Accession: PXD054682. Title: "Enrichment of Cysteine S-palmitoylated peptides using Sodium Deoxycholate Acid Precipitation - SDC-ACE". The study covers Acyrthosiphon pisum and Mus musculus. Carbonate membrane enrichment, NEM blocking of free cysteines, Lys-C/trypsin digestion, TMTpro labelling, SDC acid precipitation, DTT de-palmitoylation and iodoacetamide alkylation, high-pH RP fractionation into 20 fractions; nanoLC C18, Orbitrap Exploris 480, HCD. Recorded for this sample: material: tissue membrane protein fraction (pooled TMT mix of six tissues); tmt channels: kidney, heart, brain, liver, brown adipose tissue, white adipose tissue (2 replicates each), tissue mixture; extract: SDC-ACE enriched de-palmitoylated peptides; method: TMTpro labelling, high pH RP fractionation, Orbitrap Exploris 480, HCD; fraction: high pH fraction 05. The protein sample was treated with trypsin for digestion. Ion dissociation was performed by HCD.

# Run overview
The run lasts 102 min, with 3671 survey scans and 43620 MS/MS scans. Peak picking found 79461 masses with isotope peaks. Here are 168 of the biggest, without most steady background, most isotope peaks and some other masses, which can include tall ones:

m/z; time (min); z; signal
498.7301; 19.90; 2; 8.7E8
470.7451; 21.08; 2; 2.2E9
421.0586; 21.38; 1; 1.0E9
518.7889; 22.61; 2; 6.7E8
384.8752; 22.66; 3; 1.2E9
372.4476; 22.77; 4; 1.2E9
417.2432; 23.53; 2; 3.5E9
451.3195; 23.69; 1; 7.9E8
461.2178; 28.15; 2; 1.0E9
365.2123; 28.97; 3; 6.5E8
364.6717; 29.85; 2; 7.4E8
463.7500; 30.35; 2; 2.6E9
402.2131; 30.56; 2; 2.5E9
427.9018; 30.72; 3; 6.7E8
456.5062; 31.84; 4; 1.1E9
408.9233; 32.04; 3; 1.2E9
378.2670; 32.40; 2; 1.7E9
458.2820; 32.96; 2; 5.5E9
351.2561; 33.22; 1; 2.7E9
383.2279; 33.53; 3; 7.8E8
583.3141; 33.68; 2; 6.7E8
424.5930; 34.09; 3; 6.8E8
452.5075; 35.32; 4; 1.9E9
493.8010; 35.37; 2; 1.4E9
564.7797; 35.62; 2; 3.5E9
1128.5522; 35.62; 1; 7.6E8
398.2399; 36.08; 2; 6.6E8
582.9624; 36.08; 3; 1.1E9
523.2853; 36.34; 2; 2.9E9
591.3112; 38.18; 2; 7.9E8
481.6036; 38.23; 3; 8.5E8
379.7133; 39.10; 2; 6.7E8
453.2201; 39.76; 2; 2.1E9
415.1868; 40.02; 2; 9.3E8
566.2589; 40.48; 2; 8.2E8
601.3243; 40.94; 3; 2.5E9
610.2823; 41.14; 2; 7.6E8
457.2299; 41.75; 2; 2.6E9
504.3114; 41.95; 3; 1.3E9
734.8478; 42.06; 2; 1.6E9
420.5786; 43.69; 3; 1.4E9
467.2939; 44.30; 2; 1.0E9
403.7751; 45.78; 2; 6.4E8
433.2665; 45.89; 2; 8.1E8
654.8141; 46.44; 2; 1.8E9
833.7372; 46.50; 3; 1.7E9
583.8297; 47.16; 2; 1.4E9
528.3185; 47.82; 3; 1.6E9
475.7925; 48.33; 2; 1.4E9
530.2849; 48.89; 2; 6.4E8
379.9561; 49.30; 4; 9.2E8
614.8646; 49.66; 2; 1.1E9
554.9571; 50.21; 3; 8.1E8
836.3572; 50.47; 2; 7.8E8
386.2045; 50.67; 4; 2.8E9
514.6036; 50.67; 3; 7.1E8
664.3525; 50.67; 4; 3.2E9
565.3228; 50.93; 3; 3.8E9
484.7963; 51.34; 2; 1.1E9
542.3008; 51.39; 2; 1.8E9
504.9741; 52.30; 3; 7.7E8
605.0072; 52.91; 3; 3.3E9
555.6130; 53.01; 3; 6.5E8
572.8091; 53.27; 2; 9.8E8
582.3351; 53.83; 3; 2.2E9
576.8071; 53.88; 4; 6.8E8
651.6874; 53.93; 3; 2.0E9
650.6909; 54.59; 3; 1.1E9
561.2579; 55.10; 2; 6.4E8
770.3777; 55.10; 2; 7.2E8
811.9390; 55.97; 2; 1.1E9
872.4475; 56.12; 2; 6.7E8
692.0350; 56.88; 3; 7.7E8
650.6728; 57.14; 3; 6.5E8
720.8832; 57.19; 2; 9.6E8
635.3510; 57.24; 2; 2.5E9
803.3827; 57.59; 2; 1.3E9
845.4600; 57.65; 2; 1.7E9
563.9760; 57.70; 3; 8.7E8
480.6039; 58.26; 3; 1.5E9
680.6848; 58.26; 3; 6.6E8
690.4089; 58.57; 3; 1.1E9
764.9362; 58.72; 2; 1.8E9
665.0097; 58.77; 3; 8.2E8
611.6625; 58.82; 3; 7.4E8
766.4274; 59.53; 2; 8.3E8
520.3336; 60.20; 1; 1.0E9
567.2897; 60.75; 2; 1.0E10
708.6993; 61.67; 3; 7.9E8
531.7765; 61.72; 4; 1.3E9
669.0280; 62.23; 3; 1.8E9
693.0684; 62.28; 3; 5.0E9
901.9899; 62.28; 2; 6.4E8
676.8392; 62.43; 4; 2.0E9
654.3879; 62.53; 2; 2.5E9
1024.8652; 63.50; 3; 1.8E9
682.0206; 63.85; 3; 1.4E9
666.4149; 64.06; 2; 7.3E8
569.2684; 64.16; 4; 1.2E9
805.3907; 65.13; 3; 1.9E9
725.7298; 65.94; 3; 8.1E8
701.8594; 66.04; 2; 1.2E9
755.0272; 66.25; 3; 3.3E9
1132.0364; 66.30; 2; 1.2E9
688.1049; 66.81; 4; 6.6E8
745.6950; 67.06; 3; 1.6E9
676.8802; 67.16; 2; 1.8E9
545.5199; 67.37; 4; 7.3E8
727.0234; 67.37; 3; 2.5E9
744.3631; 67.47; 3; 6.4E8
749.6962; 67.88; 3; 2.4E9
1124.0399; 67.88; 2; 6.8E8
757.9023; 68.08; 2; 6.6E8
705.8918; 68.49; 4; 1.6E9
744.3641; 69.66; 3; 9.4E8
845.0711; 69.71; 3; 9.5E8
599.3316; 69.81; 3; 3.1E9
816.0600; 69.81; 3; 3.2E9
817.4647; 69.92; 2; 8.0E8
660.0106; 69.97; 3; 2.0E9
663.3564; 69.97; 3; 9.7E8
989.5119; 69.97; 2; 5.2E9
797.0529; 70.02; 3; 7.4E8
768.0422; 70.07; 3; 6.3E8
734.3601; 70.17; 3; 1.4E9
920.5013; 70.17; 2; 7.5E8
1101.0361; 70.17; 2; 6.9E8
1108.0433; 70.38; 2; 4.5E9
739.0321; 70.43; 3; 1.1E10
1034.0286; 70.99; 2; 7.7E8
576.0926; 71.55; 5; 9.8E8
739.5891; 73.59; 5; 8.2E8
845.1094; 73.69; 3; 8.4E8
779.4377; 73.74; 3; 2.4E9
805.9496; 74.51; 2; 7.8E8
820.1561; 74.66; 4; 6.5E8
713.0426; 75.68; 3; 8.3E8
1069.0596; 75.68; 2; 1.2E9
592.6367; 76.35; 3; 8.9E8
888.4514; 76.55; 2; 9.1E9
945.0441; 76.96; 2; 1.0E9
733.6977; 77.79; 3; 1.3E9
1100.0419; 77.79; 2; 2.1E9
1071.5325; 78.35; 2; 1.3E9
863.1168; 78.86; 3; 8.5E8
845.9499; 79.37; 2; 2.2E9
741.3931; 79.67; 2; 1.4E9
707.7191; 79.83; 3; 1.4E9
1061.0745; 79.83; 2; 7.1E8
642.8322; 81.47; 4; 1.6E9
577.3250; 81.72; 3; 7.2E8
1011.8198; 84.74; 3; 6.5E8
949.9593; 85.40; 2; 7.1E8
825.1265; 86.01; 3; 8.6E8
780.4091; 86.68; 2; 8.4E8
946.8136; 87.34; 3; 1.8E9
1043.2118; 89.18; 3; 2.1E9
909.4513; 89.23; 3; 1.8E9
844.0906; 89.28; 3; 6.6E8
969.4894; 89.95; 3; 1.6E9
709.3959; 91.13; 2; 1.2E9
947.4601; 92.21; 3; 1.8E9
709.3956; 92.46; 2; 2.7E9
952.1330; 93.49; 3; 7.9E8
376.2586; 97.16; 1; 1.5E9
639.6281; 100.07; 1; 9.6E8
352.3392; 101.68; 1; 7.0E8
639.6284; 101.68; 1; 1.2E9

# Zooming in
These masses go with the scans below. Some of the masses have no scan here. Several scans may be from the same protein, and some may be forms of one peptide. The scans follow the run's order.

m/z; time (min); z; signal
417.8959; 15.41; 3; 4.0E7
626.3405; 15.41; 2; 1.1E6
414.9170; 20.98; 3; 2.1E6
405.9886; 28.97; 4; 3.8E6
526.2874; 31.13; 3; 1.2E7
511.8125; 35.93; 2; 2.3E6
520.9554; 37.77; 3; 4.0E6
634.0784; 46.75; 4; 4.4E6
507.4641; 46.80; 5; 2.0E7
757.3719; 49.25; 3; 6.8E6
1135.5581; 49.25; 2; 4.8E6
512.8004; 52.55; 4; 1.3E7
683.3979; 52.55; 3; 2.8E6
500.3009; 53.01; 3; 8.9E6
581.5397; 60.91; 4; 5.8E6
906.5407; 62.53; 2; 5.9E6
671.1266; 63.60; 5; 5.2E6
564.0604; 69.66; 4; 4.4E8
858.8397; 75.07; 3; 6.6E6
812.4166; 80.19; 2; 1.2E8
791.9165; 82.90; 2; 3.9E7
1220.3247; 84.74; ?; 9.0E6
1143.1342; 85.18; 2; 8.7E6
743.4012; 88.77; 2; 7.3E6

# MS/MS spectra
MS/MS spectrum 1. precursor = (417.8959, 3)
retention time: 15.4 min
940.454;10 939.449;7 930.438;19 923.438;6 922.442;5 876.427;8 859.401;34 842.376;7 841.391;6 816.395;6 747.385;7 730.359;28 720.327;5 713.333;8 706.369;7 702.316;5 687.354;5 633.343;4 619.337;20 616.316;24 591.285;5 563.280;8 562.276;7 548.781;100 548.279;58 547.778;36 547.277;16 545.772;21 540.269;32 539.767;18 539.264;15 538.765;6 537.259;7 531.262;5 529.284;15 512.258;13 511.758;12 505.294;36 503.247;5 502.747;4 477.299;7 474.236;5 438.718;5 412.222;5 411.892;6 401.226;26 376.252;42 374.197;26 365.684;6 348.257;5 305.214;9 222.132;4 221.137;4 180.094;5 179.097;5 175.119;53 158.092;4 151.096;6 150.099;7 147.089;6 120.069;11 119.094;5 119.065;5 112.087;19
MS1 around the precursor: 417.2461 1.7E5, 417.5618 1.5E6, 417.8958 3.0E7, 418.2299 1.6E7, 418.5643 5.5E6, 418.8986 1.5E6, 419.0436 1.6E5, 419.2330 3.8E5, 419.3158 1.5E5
Best hit: (tmtpro)-AENSQSRR
Conf.: 99%
Protein: Asparaginyl-tRNA synthetase (Nars2, Q8BGV0)
Annotated peaks:
- y1, 175.119
- b1, 376.252
- b2, 505.294
- y7-NH3, 859.401
- y6-NH3, 730.359
- y3-NH3, 401.226
- y6^2, 374.197
- y5-NH3, 616.316
- b3, 619.337
- immonium R-NH3, 112.087
- y4-NH3, 529.284
- tag ion, 305.214
- y7, 876.427
- b4, 706.369
- a2, 477.299
- y6, 747.385
- y6-NH3^2, 365.684
- precursor-H2O^3, 411.892
- precursor-NH3^3, 412.222
- y7^2, 438.718
- a1, 348.257
- y5, 633.343
- y1-NH3, 158.092

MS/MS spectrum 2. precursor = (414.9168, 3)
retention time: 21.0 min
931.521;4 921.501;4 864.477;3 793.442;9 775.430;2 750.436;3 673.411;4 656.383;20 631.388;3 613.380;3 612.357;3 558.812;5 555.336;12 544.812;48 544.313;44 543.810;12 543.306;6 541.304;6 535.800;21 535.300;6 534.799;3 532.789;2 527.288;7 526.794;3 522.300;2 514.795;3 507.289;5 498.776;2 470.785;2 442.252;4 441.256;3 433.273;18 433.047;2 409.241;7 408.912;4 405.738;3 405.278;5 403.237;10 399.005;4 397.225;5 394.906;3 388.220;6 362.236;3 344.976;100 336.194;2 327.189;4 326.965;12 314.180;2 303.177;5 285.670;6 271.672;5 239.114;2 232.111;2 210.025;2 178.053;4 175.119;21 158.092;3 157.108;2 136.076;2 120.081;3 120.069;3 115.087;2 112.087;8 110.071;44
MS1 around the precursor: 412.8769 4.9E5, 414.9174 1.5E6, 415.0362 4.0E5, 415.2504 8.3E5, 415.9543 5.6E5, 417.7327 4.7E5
Best hit: (tmtpro)-GAHTLRQR
Conf.: 99%
Protein: Monocarboxylate transporter 8 (Slc16a2, O70324)
Annotated peaks:
- immonium H, 110.071
- y1, 175.119
- y5-NH3, 656.383
- b2, 433.273
- y4-NH3, 555.336
- y6-NH3, 793.442
- immonium R-NH3, 112.087
- precursor-NH3^3, 409.241
- b3^2, 285.670
- y2, 303.177
- a2, 405.278
- y6-NH3^2, 397.225
- y3-NH3, 442.252
- precursor-H2O^3, 408.912
- b4-H2O^2, 327.189
- y5, 673.411
- b1, 362.236
- y7^2, 441.256
- y1-NH3, 158.092
- y6^2, 405.738
- y7-NH3, 864.477
- b4^2, 336.194
- y1-H2O, 157.108
- b6^2, 470.785

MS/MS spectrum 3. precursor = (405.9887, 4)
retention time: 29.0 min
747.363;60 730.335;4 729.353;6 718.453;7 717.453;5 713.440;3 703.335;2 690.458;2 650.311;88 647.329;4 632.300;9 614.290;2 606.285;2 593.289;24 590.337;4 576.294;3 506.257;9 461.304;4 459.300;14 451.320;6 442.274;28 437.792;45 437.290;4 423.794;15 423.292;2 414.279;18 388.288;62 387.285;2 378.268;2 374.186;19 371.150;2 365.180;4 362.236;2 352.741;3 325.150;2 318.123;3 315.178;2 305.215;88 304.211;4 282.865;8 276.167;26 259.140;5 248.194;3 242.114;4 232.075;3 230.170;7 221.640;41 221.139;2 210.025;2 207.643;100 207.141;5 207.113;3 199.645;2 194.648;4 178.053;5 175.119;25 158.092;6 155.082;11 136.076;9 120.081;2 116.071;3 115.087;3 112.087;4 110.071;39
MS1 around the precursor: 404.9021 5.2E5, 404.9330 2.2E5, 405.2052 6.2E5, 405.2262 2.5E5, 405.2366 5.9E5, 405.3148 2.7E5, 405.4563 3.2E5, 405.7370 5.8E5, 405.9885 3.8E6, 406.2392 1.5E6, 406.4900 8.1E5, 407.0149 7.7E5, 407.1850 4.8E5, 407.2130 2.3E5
Best hit: (tmtpro)-HK(tmtpro)PGSTETR
Conf.: 99%
Protein: Lupus La protein homolog (Ssb, P32067)
Annotated peaks:
- tag ion, 305.215
- y6, 650.311
- y7, 747.363
- b2^2, 437.792
- b1^2, 221.640
- immonium H, 110.071
- b1, 442.274
- y2, 276.167
- y1, 175.119
- y5, 593.289
- y7^2, 374.186
- a1, 414.279
- int. PG, 155.082
- y6-H2O, 632.300
- y4, 506.257
- y7-H2O, 729.353
- y1-NH3, 158.092
- y2-NH3, 259.140
- y8^2, 590.337
- y7-H2O^2, 365.180
- immonium R-NH3, 112.087
- int. PGS, 242.114
- y7-NH3, 730.335

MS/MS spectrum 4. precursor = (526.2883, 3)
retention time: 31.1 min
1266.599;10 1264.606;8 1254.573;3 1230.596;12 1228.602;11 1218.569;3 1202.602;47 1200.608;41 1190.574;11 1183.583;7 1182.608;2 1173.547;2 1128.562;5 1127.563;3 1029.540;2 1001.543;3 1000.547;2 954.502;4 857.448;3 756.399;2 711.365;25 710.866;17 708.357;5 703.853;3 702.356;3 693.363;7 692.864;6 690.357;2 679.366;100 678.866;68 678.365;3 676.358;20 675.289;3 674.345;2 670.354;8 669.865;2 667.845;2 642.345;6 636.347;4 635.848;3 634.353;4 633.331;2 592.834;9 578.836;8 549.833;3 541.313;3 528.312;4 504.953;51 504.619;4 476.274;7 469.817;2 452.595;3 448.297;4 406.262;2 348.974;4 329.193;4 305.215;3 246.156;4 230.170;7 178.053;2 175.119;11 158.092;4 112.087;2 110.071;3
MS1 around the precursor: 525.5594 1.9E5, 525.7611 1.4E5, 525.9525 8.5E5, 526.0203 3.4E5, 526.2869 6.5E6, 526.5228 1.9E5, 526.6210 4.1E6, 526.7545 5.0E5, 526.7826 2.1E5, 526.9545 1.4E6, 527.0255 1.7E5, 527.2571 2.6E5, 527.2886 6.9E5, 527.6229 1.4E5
Best hit: (tmtpro)-TK(tmtpro)GC(cam)EM(ox)AR
Conf.: 90%
Protein: Regulator of G-protein signaling 7-binding protein (Rgs7bp, Q8BQP9)
Annotated peaks:
- precursor-CH4SO^3, 504.953
- y1, 175.119
- b5^2, 592.834
- b7-NH3^2, 693.363
- b7-H2O^2, 692.864
- y3-CH4SO, 329.193
- b4^2, 528.312
- y2, 246.156
- y1-NH3, 158.092
- b3^2, 448.297
- y6-CH4SO, 675.289
- tag ion, 305.215
- immonium R-NH3, 112.087
- b1, 406.262

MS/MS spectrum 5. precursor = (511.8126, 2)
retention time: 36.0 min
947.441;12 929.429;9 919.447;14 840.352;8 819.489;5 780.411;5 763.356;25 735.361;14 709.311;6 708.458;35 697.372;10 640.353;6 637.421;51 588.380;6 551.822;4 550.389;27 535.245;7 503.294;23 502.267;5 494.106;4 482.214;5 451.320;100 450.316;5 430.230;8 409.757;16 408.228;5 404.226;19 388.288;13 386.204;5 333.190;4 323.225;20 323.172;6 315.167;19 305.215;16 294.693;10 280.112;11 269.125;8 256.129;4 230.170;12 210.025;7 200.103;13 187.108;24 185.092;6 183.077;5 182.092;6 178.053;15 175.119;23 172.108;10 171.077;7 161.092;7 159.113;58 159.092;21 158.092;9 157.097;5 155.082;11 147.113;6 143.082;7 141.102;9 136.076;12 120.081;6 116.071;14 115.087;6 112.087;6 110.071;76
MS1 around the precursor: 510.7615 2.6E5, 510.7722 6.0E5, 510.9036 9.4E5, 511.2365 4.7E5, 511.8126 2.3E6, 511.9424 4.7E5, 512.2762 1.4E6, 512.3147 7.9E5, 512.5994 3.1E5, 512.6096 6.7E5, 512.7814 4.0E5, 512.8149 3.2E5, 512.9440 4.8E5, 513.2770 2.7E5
Best hit: SVQASVK(tmtpro)
Conf.: 95%
Protein: Peroxisomal bifunctional enzyme (Ehhadh, Q9DBM2)
Annotated peaks:
- y1, 451.320
- a2, 159.113
- y3, 637.421
- y4, 708.458
- y2, 550.389
- b2, 187.108
- precursor-NH3^2, 503.294
- b3, 315.167
- tag ion, 305.215
- y5-H2O^2, 409.757
- y5-NH3, 819.489
- b4, 386.204

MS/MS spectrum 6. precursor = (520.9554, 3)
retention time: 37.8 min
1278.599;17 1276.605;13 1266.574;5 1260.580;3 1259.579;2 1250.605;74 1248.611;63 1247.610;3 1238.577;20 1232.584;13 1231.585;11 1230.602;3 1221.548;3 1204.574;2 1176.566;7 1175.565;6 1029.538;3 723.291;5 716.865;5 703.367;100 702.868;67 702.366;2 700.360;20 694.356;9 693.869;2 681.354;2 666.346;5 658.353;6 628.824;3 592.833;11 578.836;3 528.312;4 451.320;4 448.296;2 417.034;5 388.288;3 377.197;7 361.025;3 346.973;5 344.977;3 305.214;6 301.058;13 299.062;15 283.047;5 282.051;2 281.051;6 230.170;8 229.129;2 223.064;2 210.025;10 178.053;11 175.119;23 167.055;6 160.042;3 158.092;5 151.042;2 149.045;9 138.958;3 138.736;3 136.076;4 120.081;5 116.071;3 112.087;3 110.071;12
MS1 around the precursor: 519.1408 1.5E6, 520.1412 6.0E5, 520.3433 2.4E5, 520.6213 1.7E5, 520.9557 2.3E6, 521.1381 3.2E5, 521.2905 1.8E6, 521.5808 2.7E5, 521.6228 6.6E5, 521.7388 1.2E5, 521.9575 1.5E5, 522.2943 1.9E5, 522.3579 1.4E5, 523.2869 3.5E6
Compared with scan 4, the neutral mass is about 16.00 Da lighter. The peaks in common include that scan's b3^2, b4^2, b5^2 and y1.
Best hit: (tmtpro)-TK(tmtpro)GC(cam)EMAR
Conf.: 90%
Protein: Regulator of G-protein signaling 7-binding protein (Rgs7bp, Q8BQP9)
Annotated peaks:
- y1, 175.119
- b5^2, 592.833
- y3, 377.197
- b6^2, 658.353
- tag ion, 305.214
- y6, 723.291
- y1-NH3, 158.092
- b4^2, 528.312
- immonium R-NH3, 112.087
- b3^2, 448.296
- y2-NH3, 229.129
- b7^2, 693.869

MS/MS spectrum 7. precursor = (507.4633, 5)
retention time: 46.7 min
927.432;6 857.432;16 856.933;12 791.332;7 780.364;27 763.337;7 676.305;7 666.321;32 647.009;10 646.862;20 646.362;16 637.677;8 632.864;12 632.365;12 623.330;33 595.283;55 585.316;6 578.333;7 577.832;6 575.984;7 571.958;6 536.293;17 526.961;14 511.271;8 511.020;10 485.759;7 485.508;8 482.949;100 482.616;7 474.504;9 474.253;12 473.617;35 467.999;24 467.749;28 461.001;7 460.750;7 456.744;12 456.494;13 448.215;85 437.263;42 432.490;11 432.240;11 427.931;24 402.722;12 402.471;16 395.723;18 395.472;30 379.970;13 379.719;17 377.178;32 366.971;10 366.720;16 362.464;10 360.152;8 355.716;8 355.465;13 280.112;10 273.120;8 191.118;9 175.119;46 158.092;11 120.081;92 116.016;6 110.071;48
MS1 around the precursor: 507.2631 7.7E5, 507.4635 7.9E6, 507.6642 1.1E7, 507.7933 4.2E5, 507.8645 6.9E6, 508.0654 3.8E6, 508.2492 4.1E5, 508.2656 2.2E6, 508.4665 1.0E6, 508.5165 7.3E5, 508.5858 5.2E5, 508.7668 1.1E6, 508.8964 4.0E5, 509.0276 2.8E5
Best hit: (tmtpro)-ERGETK(tmtpro)HC(cam)FNAFASDR
Conf.: 99%
Protein: Polypeptide N-acetylgalactosaminyltransferase 3 (Galnt3, P70419)
Annotated peaks:
- b7^3, 482.949
- immonium F, 120.081
- y4, 448.215
- y5, 595.283
- immonium H, 110.071
- y1, 175.119
- b6^3, 437.263
- b10^3, 623.330
- y3, 377.178
- y6, 666.321
- y7, 780.364
- b8^3, 536.293
- y1-NH3, 158.092
- b11^3, 647.009
- y2-NH3, 273.120
- y3-NH3, 360.152
- y7-NH3, 763.337
- b9^3, 585.316
- y8, 927.432

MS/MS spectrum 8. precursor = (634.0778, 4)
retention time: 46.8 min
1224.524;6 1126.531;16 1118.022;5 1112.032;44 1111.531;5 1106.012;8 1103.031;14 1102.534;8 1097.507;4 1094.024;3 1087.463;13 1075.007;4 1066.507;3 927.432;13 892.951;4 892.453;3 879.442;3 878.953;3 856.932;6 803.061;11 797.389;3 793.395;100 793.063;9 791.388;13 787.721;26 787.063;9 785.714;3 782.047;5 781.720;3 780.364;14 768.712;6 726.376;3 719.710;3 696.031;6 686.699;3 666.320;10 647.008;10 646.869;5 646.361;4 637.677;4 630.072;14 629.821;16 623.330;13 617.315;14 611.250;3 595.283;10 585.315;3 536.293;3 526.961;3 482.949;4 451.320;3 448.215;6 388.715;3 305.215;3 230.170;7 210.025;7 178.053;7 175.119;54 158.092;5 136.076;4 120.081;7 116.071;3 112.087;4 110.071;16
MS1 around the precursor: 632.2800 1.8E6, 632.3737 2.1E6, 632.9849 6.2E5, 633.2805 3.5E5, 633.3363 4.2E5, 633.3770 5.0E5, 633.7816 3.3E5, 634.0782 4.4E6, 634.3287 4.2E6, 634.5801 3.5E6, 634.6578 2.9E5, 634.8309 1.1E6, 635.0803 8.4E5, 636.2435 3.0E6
The same neutral mass as scan 7, at another charge and at about the same time. The peaks in common include scan 7's b10^3, b11^3, y1, y4, y5, y6, y7 and y8.
Best hit: (tmtpro)-ERGETK(tmtpro)HC(cam)FNAFASDR
Conf.: 99%
Protein: Polypeptide N-acetylgalactosaminyltransferase 3 (Galnt3, P70419)
Annotated peaks:
- y1, 175.119
- precursor-NH3^4, 629.821
- immonium H, 110.071
- y7, 780.364
- precursor-NH3^4 iso1, 630.072
- y9, 1087.463
- y8, 927.432
- b10^3, 623.330
- b11^3, 647.008
- y6, 666.320
- y5, 595.283
- b15^3, 787.063
- immonium F, 120.081
- y4, 448.215
- y10, 1224.524
- b12^3, 696.031
- y1-NH3, 158.092
- b7^3, 482.949
- immonium R-NH3, 112.087
- b8^3, 536.293
- tag ion, 305.215
- b9^3, 585.315
- b13^3, 719.710
- b4^2, 388.715
- y12^2, 879.442

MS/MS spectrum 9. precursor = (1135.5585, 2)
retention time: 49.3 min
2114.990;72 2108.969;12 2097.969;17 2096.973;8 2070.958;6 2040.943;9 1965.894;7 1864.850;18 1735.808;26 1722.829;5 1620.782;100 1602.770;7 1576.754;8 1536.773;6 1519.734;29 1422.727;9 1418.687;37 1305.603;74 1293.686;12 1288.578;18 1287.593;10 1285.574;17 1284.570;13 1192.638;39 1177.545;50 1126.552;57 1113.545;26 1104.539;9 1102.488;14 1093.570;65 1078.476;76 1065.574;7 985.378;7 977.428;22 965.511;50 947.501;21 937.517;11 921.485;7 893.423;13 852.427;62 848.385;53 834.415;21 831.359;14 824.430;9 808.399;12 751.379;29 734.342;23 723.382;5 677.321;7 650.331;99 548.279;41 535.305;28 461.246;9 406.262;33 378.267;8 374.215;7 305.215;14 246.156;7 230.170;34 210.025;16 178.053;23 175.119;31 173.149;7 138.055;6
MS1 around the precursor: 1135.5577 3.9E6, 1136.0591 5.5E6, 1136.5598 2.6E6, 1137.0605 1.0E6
Best hit: (tmtpro)-TEDTTIQVTENGESSQAR
Conf.: 99%
Protein: Uromodulin (Umod, Q91X17)
Annotated peaks:
- y15, 1620.782
- b3, 650.331
- y10, 1078.476
- y12, 1305.603
- b7, 1093.570
- b5, 852.427
- precursor-H2O^2, 1126.552
- y8, 848.385
- b6, 965.511
- y11, 1177.545
- y5, 548.279
- b8, 1192.638
- y13, 1418.687
- b1, 406.262
- y1, 175.119
- b4, 751.379
- y14, 1519.734
- b2, 535.305
- y16, 1735.808
- y7, 734.342
- y9, 977.428
- b5-H2O, 834.415
- b6-H2O, 947.501
- y17, 1864.850
- y12-NH3, 1288.578
- tag ion, 305.215
- y8-NH3, 831.359
- b9, 1293.686
- a6, 937.517
- y12-H2O, 1287.593
- a5, 824.430
- b10, 1422.727
- y4, 461.246
- b12-NH3, 1576.754
- a1, 378.267
- y15-H2O, 1602.770
- y6, 677.321
- y2, 246.156
- a7, 1065.574
- y3, 374.215
- b11, 1536.773
- b13, 1722.829
- a4, 723.382

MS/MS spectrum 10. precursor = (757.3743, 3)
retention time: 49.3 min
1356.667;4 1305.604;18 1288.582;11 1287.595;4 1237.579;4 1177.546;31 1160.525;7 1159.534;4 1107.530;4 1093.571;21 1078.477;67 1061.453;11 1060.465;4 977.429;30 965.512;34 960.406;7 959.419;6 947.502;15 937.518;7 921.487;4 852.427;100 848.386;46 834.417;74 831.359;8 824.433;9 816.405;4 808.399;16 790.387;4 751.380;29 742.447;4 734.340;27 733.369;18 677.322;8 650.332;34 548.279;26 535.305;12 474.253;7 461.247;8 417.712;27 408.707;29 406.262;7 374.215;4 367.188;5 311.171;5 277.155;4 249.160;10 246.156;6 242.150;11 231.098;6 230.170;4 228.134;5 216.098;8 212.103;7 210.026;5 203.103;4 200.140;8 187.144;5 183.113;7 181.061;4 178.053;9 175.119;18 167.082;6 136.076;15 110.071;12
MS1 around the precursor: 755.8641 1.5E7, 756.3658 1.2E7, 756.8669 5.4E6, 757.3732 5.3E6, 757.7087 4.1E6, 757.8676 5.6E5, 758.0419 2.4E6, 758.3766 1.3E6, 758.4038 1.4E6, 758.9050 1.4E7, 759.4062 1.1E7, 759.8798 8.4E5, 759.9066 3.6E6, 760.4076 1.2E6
Same neutral mass as scan 9, in a different charge state and at about the same time. Shared peaks include that scan's y5, y6, y7, y8, y9, y10, y11 and y12.
Best hit: (tmtpro)-TEDTTIQVTENGESSQAR
Conf.: 99%
Protein: Uromodulin (Umod, Q91X17)
Annotated peaks:
- b5, 852.427
- b5-H2O, 834.417
- y10, 1078.477
- y8, 848.386
- b3, 650.332
- b6, 965.512
- y11, 1177.546
- y9, 977.429
- b4, 751.380
- y7, 734.340
- y5, 548.279
- b7, 1093.571
- y1, 175.119
- b4-H2O, 733.369
- y12, 1305.604
- b6-H2O, 947.502
- b2, 535.305
- y10-NH3, 1061.453
- y12-NH3, 1288.582
- int. IQ, 242.150
- a5, 824.433
- y6, 677.322
- y4, 461.247
- y8-NH3, 831.359
- int. QV-CO, 200.140
- int. SQ, 216.098
- b1, 406.262
- y11-NH3, 1160.525
- y9-NH3, 960.406
- a6, 937.518
- y2, 246.156
- y9-H2O, 959.419
- int. TE, 231.098
- int. QV, 228.134
- int. TT, 203.103
- y10-H2O, 1060.465
- y11-H2O, 1159.534
- y12-H2O, 1287.595
- y3, 374.215

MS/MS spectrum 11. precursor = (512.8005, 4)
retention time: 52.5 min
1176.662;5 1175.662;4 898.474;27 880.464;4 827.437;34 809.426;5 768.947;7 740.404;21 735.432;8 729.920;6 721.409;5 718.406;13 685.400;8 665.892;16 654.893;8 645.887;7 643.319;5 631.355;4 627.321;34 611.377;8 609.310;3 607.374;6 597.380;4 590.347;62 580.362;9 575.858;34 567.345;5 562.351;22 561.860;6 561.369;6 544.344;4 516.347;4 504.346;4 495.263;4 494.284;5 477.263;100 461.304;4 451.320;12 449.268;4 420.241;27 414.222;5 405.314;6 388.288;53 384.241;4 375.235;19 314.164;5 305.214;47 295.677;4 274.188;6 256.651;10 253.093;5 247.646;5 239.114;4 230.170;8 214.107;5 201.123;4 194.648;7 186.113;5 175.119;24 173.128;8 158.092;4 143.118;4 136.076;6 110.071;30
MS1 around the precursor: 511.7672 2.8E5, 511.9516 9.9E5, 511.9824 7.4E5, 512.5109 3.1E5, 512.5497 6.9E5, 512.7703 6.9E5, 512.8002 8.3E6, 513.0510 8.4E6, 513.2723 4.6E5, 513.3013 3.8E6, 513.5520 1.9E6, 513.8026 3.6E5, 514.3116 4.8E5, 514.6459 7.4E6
Best hit: (tmtpro)-N(deam)GLQK(tmtpro)ASLDHTVR
Conf.: 99%
Protein: Peroxisomal bifunctional enzyme (Ehhadh, Q9DBM2)
Annotated peaks:
- b2, 477.263
- b3, 590.347
- tag ion, 305.214
- y7, 827.437
- y5, 627.321
- b5^2, 575.858
- immonium H, 110.071
- b1, 420.241
- y8, 898.474
- y1, 175.119
- a3, 562.351
- y6, 740.404
- y3, 375.235
- y9^2, 665.892
- b4, 718.406
- y4^2, 256.651
- b7^2, 654.893
- b6^2, 611.377
- int. SL-CO, 173.128
- b7-H2O^2, 645.887
- b9^2, 768.947
- int. QK(tmtpro), 561.369
- y2, 274.188
- y10^2, 729.920
- y4-H2O, 494.284
- y5^2, 314.164
- int. DH, 253.093
- y7^2, 414.222
- y7-H2O, 809.426
- b5-NH3^2, 567.345
- y4-H2O^2, 247.646
- y10-NH3^2, 721.409
- int. SL, 201.123
- int. K(tmtpro)A, 504.346
- y8-H2O, 880.464
- int. HT, 239.114
- a2, 449.268
- y1-NH3, 158.092
- y4-NH3, 495.263
- y5-H2O, 609.310

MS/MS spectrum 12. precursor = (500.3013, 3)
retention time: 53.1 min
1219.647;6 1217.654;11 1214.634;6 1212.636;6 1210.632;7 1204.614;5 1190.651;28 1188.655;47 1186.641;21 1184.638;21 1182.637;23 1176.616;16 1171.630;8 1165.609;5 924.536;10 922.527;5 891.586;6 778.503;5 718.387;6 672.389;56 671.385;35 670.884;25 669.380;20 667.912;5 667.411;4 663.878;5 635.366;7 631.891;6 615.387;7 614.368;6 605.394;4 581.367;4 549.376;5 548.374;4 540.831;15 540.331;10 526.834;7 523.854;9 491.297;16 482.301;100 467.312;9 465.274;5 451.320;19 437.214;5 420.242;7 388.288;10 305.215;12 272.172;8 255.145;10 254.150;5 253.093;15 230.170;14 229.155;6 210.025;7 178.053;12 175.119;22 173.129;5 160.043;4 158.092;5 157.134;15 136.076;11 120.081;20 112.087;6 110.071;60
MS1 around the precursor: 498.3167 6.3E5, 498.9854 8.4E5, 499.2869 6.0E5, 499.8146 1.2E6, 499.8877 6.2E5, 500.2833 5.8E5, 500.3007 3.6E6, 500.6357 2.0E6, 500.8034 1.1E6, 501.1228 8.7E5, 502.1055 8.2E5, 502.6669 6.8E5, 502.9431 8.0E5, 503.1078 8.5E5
Best hit: (tmtpro)-DEK(tmtpro)VFPR
Conf.: 90%
Protein: Endoplasmic reticulum transmembrane helix translocase (Atp13a1, Q9EPE9)
Annotated peaks:
- y1, 175.119
- immonium F, 120.081
- b3^2, 491.297
- b4^2, 540.831
- tag ion, 305.215
- y6^2, 540.331
- y2-NH3, 255.145
- y2, 272.172
- b1, 420.242
- immonium R-NH3, 112.087
- b5^2, 614.368
- y1-NH3, 158.092

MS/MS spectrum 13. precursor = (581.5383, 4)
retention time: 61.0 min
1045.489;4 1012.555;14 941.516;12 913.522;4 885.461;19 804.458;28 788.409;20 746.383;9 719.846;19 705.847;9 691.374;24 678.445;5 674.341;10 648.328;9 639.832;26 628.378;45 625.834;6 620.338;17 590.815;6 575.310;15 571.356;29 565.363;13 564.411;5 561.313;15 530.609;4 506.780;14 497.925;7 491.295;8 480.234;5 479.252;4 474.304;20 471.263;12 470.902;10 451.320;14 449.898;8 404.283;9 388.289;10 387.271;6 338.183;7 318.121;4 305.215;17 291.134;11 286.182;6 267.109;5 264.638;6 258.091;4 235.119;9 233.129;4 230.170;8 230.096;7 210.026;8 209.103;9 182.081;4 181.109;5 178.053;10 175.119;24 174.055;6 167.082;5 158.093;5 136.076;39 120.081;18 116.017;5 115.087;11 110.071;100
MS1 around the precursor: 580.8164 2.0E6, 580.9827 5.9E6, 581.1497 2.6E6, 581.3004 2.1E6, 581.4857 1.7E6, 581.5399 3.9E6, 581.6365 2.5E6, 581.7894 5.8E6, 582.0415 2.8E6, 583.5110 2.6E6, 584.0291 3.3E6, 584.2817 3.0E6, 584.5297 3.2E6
Best hit: (tmtpro)-WEALHAHEC(cam)PC(cam)GPSLVR
Conf.: 90%
Protein: Holocytochrome c-type synthase (Hccs, P53702)
Annotated peaks:
- immonium H, 110.071
- y6, 628.378
- y5, 571.356
- b4, 804.458
- b8^2, 639.832
- b3, 691.374
- y1, 175.119
- y7, 788.409
- y4, 474.304
- y8, 885.461
- b9^2, 719.846
- b2, 620.338
- tag ion, 305.215
- b7^2, 575.310
- b6, 1012.555
- b6^2, 506.780
- b5, 941.516
- b5^2, 471.263
- int. HA, 209.103
- b1, 491.295
- int. C(cam)P-CO, 230.096
- y5^2, 286.182
- y3, 387.271
- b9^3, 480.234
- y1-NH3, 158.093
- int. HA-CO, 181.109
- int. HE, 267.109
- a5, 913.522
- y9, 1045.489
- int. C(cam)P, 258.091

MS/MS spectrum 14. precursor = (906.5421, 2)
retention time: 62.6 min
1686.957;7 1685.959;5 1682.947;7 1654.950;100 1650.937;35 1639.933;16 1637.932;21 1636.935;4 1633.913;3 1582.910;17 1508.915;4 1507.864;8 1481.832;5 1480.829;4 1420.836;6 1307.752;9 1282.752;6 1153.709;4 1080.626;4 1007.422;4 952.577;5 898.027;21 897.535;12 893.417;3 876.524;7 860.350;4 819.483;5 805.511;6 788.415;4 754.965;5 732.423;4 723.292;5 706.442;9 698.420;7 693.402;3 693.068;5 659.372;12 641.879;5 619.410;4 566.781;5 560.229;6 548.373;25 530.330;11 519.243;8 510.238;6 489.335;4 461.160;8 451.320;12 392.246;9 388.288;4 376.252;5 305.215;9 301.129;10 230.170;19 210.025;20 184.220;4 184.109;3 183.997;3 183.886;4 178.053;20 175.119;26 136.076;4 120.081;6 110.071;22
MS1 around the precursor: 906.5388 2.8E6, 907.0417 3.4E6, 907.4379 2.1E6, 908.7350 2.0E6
Best hit: (tmtpro)-SISK(tmtpro)EEILER
Conf.: 99%
Protein: Peroxisomal bifunctional enzyme (Ehhadh, Q9DBM2)
Annotated peaks:
- y1, 175.119
- precursor-NH3^2, 898.027
- precursor-H2O^2, 897.535
- y5, 659.372
- y4, 530.330
- tag ion, 305.215
- b1, 392.246
- y8, 1307.752
- b7^2, 698.420
- b6, 1282.752
- y9, 1420.836
- b9^2, 819.483
- b6^2, 641.879
- b8^2, 754.965
- b5, 1153.709
- y6, 788.415
- b8, 1508.915

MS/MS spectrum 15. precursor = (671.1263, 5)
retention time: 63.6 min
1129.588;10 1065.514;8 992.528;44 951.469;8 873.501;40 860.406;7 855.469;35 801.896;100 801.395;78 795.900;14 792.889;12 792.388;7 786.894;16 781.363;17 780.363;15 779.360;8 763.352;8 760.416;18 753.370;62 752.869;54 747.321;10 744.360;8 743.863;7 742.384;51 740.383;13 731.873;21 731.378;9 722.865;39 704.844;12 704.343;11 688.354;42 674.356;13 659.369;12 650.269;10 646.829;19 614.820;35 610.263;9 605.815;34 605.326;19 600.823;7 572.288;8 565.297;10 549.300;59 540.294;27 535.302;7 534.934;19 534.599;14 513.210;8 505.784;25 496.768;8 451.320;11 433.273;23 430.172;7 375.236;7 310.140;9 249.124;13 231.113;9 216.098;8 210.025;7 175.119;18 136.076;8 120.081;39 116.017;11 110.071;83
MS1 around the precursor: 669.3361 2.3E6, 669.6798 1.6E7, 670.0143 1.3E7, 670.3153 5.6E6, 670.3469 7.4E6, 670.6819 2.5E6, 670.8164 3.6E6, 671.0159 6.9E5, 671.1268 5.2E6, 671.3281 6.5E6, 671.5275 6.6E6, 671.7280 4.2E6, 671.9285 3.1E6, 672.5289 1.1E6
Best hit: (tmtpro)-GAPETLHSMFSQC(cam)PPDYHHIHTEISR
Conf.: 99%
Protein: Endoplasmic reticulum transmembrane helix translocase (Atp13a1, Q9EPE9)
Annotated peaks:
- y13^2 iso1, 801.896
- immonium H, 110.071
- y13^2, 801.395
- y12^2 iso1, 753.370
- b8^2, 549.300
- y12^2, 752.869
- y6, 742.384
- y8, 992.528
- b10^2, 688.354
- b6, 873.501
- b11-H2O^2, 722.865
- immonium F, 120.081
- y7, 855.469
- b9^2, 614.820
- b9-H2O^2, 605.815
- b8-H2O^2, 540.294
- b7^2, 505.784
- b2, 433.273
- b11^2, 731.873
- y10^2, 646.829
- y5, 605.326
- y13^3 iso1, 534.934
- b5, 760.416
- y1, 175.119
- b12-H2O^2, 786.894
- b12^2, 795.900
- y13^3, 534.599
- b4, 659.369
- y13-NH3^2, 792.889
- y11^2 iso1, 704.844
- y11^2, 704.343
- y9, 1129.588
- int. PDYHH, 650.269
- int. PPDYHH, 747.321
- y9^2, 565.297
- int. PPD, 310.140
- int. PPDYH, 610.263
- immonium Y, 136.076
- int. PDYH, 513.210
- y8^2, 496.768
- int. PDYHHI, 763.352
- int. SQ, 216.098
- y12-NH3^2, 744.360
- y13-H2O^2, 792.388
- y3, 375.236
- y12-H2O^2, 743.863

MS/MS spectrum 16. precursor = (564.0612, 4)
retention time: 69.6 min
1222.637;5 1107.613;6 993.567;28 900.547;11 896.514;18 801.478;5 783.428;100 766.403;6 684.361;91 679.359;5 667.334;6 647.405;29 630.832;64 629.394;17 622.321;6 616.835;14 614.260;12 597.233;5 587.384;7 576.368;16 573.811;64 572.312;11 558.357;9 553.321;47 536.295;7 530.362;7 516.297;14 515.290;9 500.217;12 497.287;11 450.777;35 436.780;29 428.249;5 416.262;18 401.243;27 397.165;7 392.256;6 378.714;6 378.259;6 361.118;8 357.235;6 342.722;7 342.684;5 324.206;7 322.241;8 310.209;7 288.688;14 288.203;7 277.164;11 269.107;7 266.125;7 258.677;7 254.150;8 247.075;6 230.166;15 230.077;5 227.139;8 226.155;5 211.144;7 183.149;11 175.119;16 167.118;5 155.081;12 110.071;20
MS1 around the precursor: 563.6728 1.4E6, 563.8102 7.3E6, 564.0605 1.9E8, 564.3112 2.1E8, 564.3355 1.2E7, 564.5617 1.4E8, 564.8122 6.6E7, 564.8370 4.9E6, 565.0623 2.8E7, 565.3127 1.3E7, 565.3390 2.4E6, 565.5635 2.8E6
Best hit: unidentified

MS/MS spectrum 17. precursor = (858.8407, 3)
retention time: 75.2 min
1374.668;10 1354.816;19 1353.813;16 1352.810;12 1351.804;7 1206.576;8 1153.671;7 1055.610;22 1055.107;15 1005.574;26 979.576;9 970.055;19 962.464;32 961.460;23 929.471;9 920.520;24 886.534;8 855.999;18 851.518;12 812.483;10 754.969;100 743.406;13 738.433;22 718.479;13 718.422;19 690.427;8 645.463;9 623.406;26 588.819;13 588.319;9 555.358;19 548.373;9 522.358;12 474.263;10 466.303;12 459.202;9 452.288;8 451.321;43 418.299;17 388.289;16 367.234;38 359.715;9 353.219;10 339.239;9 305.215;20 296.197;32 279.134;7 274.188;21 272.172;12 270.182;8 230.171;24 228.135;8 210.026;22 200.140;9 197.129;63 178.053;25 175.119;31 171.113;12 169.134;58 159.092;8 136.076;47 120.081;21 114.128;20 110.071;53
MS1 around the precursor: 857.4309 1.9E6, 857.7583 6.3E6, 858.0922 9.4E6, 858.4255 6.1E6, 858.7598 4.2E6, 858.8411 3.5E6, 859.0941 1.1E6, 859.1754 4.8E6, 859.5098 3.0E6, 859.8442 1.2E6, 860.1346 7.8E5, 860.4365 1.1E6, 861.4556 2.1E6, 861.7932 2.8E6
Best hit: VGIPVVAVESDPK(tmtpro)QLDTAK(tmtpro)
Conf.: 99%
Protein: Peroxisomal bifunctional enzyme (Ehhadh, Q9DBM2)
Annotated peaks:
- y8^2, 754.969
- y1, 451.321
- b4, 367.234
- int. PVV, 296.197
- y13^2, 1005.574
- y3, 623.406
- y11^2, 920.520
- y14^2 iso1, 1055.610
- y4, 738.433
- tag ion, 305.215
- y12^2, 970.055
- y10^2, 855.999
- y14^2, 1055.107
- b5, 466.303
- y5, 851.518
- y2, 522.358
- y9^2, 812.483
- y6, 979.576
- a4, 339.239
- b3, 270.182
- int. PK(tmtpro)QLD, 886.534

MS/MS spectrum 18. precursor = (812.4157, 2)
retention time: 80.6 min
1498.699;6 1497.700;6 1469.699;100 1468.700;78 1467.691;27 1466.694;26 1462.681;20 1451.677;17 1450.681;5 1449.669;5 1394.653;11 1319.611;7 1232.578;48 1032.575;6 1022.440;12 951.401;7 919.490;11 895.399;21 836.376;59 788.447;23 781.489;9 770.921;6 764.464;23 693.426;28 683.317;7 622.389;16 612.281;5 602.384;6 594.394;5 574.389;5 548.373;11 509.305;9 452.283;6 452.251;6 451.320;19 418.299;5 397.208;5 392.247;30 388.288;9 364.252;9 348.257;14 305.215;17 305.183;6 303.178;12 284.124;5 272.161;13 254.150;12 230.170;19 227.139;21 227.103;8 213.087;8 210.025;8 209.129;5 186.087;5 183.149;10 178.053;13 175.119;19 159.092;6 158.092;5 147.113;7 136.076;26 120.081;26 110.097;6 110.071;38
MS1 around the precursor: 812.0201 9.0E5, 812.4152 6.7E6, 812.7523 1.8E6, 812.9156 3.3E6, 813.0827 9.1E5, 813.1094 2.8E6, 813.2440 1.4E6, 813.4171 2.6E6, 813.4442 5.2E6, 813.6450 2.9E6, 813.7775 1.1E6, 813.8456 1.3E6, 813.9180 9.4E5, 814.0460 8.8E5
Best hit: (tmtpro)-SPIADMLC(cam)EAGR
Conf.: 99%
Protein: Peroxisomal bifunctional enzyme (Ehhadh, Q9DBM2)
Annotated peaks:
- y7, 836.376
- y11, 1232.578
- b1, 392.247
- b5, 788.447
- y1, 175.119
- tag ion, 305.215
- y9, 1022.440
- y3, 303.178
- b6, 919.490
- a1, 364.252
- y8, 951.401
- b3, 602.384
- b7, 1032.575
- y1-NH3, 158.092
- int. PIAD, 397.208
- a3, 574.389

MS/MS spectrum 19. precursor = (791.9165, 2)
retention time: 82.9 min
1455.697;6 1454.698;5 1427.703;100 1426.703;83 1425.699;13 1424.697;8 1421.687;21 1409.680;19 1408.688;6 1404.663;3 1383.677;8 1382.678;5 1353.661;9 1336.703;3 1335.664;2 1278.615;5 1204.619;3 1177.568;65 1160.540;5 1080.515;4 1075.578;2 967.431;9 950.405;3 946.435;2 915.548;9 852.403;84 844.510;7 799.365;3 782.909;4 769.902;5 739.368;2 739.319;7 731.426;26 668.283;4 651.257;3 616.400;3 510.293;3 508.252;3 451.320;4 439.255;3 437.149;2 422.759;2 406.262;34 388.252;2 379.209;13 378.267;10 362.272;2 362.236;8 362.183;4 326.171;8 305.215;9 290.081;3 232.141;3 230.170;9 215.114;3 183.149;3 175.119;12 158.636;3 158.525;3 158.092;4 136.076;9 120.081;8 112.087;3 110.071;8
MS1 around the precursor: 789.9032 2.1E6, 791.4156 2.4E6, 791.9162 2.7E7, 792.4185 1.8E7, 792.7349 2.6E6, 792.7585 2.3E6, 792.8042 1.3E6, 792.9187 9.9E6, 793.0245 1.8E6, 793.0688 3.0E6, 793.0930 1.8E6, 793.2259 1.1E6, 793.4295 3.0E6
Best hit: (tmtpro)-TPLDLAC(cam)EFGR
Conf.: 99%
Protein: Caskin-1 (Caskin1, Q6P9K8) (or a close relative)
Annotated peaks:
- y7, 852.403
- y10, 1177.568
- b1, 406.262
- b4, 731.426
- y3, 379.209
- y1, 175.119
- a1, 378.267
- y8, 967.431
- tag ion, 305.215
- b6, 915.548
- int. PLD, 326.171
- immonium F, 120.081
- y6, 739.319
- b5, 844.510
- y10-NH3, 1160.540
- precursor-H2O^2, 782.909
- y5, 668.283
- y1-NH3, 158.092
- y3-NH3, 362.183
- y9, 1080.515
- int. PLDLA, 510.293
- b8, 1204.619
- int. PLDL, 439.255
- y4, 508.252
- int. C(cam)E, 290.081
- y8-NH3, 950.405
- b3, 616.400
- y2-NH3, 215.114
- immonium R-NH3, 112.087
- y5-NH3, 651.257
- y2, 232.141
- b7, 1075.578
- int. C(cam)EF, 437.149

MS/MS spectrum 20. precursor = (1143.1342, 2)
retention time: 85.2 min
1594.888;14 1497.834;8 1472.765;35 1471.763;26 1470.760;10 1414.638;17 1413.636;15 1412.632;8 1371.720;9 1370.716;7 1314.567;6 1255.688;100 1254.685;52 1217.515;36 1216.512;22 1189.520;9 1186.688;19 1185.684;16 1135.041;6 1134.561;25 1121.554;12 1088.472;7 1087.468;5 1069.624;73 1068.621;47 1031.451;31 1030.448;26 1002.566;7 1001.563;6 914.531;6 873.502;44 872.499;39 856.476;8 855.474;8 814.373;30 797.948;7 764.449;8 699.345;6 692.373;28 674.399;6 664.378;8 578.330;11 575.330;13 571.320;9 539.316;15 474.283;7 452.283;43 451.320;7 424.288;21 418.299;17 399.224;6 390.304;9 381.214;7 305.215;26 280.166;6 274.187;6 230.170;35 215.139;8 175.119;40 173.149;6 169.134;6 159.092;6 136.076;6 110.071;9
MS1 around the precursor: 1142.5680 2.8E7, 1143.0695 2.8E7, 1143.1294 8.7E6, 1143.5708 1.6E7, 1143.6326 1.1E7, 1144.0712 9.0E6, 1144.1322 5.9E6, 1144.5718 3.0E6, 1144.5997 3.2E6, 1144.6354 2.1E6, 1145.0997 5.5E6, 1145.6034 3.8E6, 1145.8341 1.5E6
Best hit: (tmtpro)-LC(cam)NPPVN(deam)AISPTVITEVR
Conf.: 65%
Other candidates: (tmtpro)-LC(cam)NPPVNAISPTVITEVR isolated at M+1 - 10%
The 1 Da shift has two readings: isotope or deamidation.
Protein: Peroxisomal bifunctional enzyme (Ehhadh, Q9DBM2), if the peptide is right
Annotated peaks for the first candidate:
- y1, 175.119
- b3, 692.373
- tag ion, 305.215
- y11 iso1, 1186.688
- b1, 418.299
- y11, 1185.684
- b2, 578.330
- b10, 1371.720
- a1, 390.304
- a3, 664.378
- y9 iso1, 1002.566
- y9, 1001.563
- y8, 914.531
- y2, 274.187

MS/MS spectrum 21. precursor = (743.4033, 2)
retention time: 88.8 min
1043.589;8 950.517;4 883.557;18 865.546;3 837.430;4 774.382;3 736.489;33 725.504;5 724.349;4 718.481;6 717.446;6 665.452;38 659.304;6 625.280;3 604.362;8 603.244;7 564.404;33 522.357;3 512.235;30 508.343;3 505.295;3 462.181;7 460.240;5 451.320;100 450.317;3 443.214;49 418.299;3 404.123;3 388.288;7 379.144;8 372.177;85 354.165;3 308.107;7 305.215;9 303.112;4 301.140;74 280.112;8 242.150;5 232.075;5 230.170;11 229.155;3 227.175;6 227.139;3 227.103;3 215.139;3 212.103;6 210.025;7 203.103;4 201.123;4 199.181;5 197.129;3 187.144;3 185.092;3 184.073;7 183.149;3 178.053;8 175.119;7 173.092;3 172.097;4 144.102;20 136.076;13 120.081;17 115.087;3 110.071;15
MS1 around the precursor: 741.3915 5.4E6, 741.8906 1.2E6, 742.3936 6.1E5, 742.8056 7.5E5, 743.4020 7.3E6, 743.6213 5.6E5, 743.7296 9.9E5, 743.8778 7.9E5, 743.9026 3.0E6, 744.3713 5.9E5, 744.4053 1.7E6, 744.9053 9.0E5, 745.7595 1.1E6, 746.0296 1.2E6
Best hit: no reliable match

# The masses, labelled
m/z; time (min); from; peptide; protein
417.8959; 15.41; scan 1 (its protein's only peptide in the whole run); (tmtpro)-AENSQSRR; Nars2 (rests on one peptide)
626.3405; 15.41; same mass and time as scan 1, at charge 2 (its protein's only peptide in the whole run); (tmtpro)-AENSQSRR; Nars2 (rests on one peptide)
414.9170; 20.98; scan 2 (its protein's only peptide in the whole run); (tmtpro)-GAHTLRQR; Slc16a2 (rests on one peptide)
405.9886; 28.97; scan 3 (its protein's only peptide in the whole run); (tmtpro)-HK(tmtpro)PGSTETR; Ssb (rests on one peptide)
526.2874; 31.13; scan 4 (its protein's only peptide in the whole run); (tmtpro)-TK(tmtpro)GC(cam)EM(ox)AR; Rgs7bp (rests on one peptide)
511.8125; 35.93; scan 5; SVQASVK(tmtpro); Ehhadh
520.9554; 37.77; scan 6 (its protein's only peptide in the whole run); (tmtpro)-TK(tmtpro)GC(cam)EMAR; Rgs7bp (rests on one peptide)
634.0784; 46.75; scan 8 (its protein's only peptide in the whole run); (tmtpro)-ERGETK(tmtpro)HC(cam)FNAFASDR; Galnt3 (rests on one peptide)
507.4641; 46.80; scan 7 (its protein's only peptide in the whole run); (tmtpro)-ERGETK(tmtpro)HC(cam)FNAFASDR; Galnt3 (rests on one peptide)
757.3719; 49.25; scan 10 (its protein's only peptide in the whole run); (tmtpro)-TEDTTIQVTENGESSQAR; Umod (rests on one peptide)
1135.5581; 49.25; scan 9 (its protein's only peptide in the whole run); (tmtpro)-TEDTTIQVTENGESSQAR; Umod (rests on one peptide)
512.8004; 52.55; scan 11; (tmtpro)-N(deam)GLQK(tmtpro)ASLDHTVR; Ehhadh
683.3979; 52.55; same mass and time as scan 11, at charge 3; (tmtpro)-N(deam)GLQK(tmtpro)ASLDHTVR; Ehhadh
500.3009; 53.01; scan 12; (tmtpro)-DEK(tmtpro)VFPR; Atp13a1
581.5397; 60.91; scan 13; (tmtpro)-WEALHAHEC(cam)PC(cam)GPSLVR; Hccs
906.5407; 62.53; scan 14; (tmtpro)-SISK(tmtpro)EEILER; Ehhadh
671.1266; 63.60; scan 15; (tmtpro)-GAPETLHSMFSQC(cam)PPDYHHIHTEISR; Atp13a1
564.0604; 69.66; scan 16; no label; -
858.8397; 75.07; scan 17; VGIPVVAVESDPK(tmtpro)QLDTAK(tmtpro); Ehhadh
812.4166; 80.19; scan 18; (tmtpro)-SPIADMLC(cam)EAGR; Ehhadh
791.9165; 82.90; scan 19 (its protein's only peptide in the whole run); (tmtpro)-TPLDLAC(cam)EFGR; Caskin1 (or a close relative) (rests on one peptide)
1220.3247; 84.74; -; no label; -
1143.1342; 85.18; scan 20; (tmtpro)-LC(cam)NPPVN(deam)AISPTVITEVR (uncertain); Ehhadh, if the peptide is right
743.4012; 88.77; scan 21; no label; -

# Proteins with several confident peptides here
- Scans 5, 11, 14, 17 and 18: 5 peptides of Peroxisomal bifunctional enzyme (Ehhadh, Q9DBM2). These scans cover residues 34-46, 234-240, 317-335, 554-565 and 608-617 of its 718 residues. Scan 20 may belong here too.
- Scans 12 and 15: 2 peptides of Endoplasmic reticulum transmembrane helix translocase (Atp13a1, Q9EPE9). These scans cover residues 602-608 and 652-677 of its 1200 residues.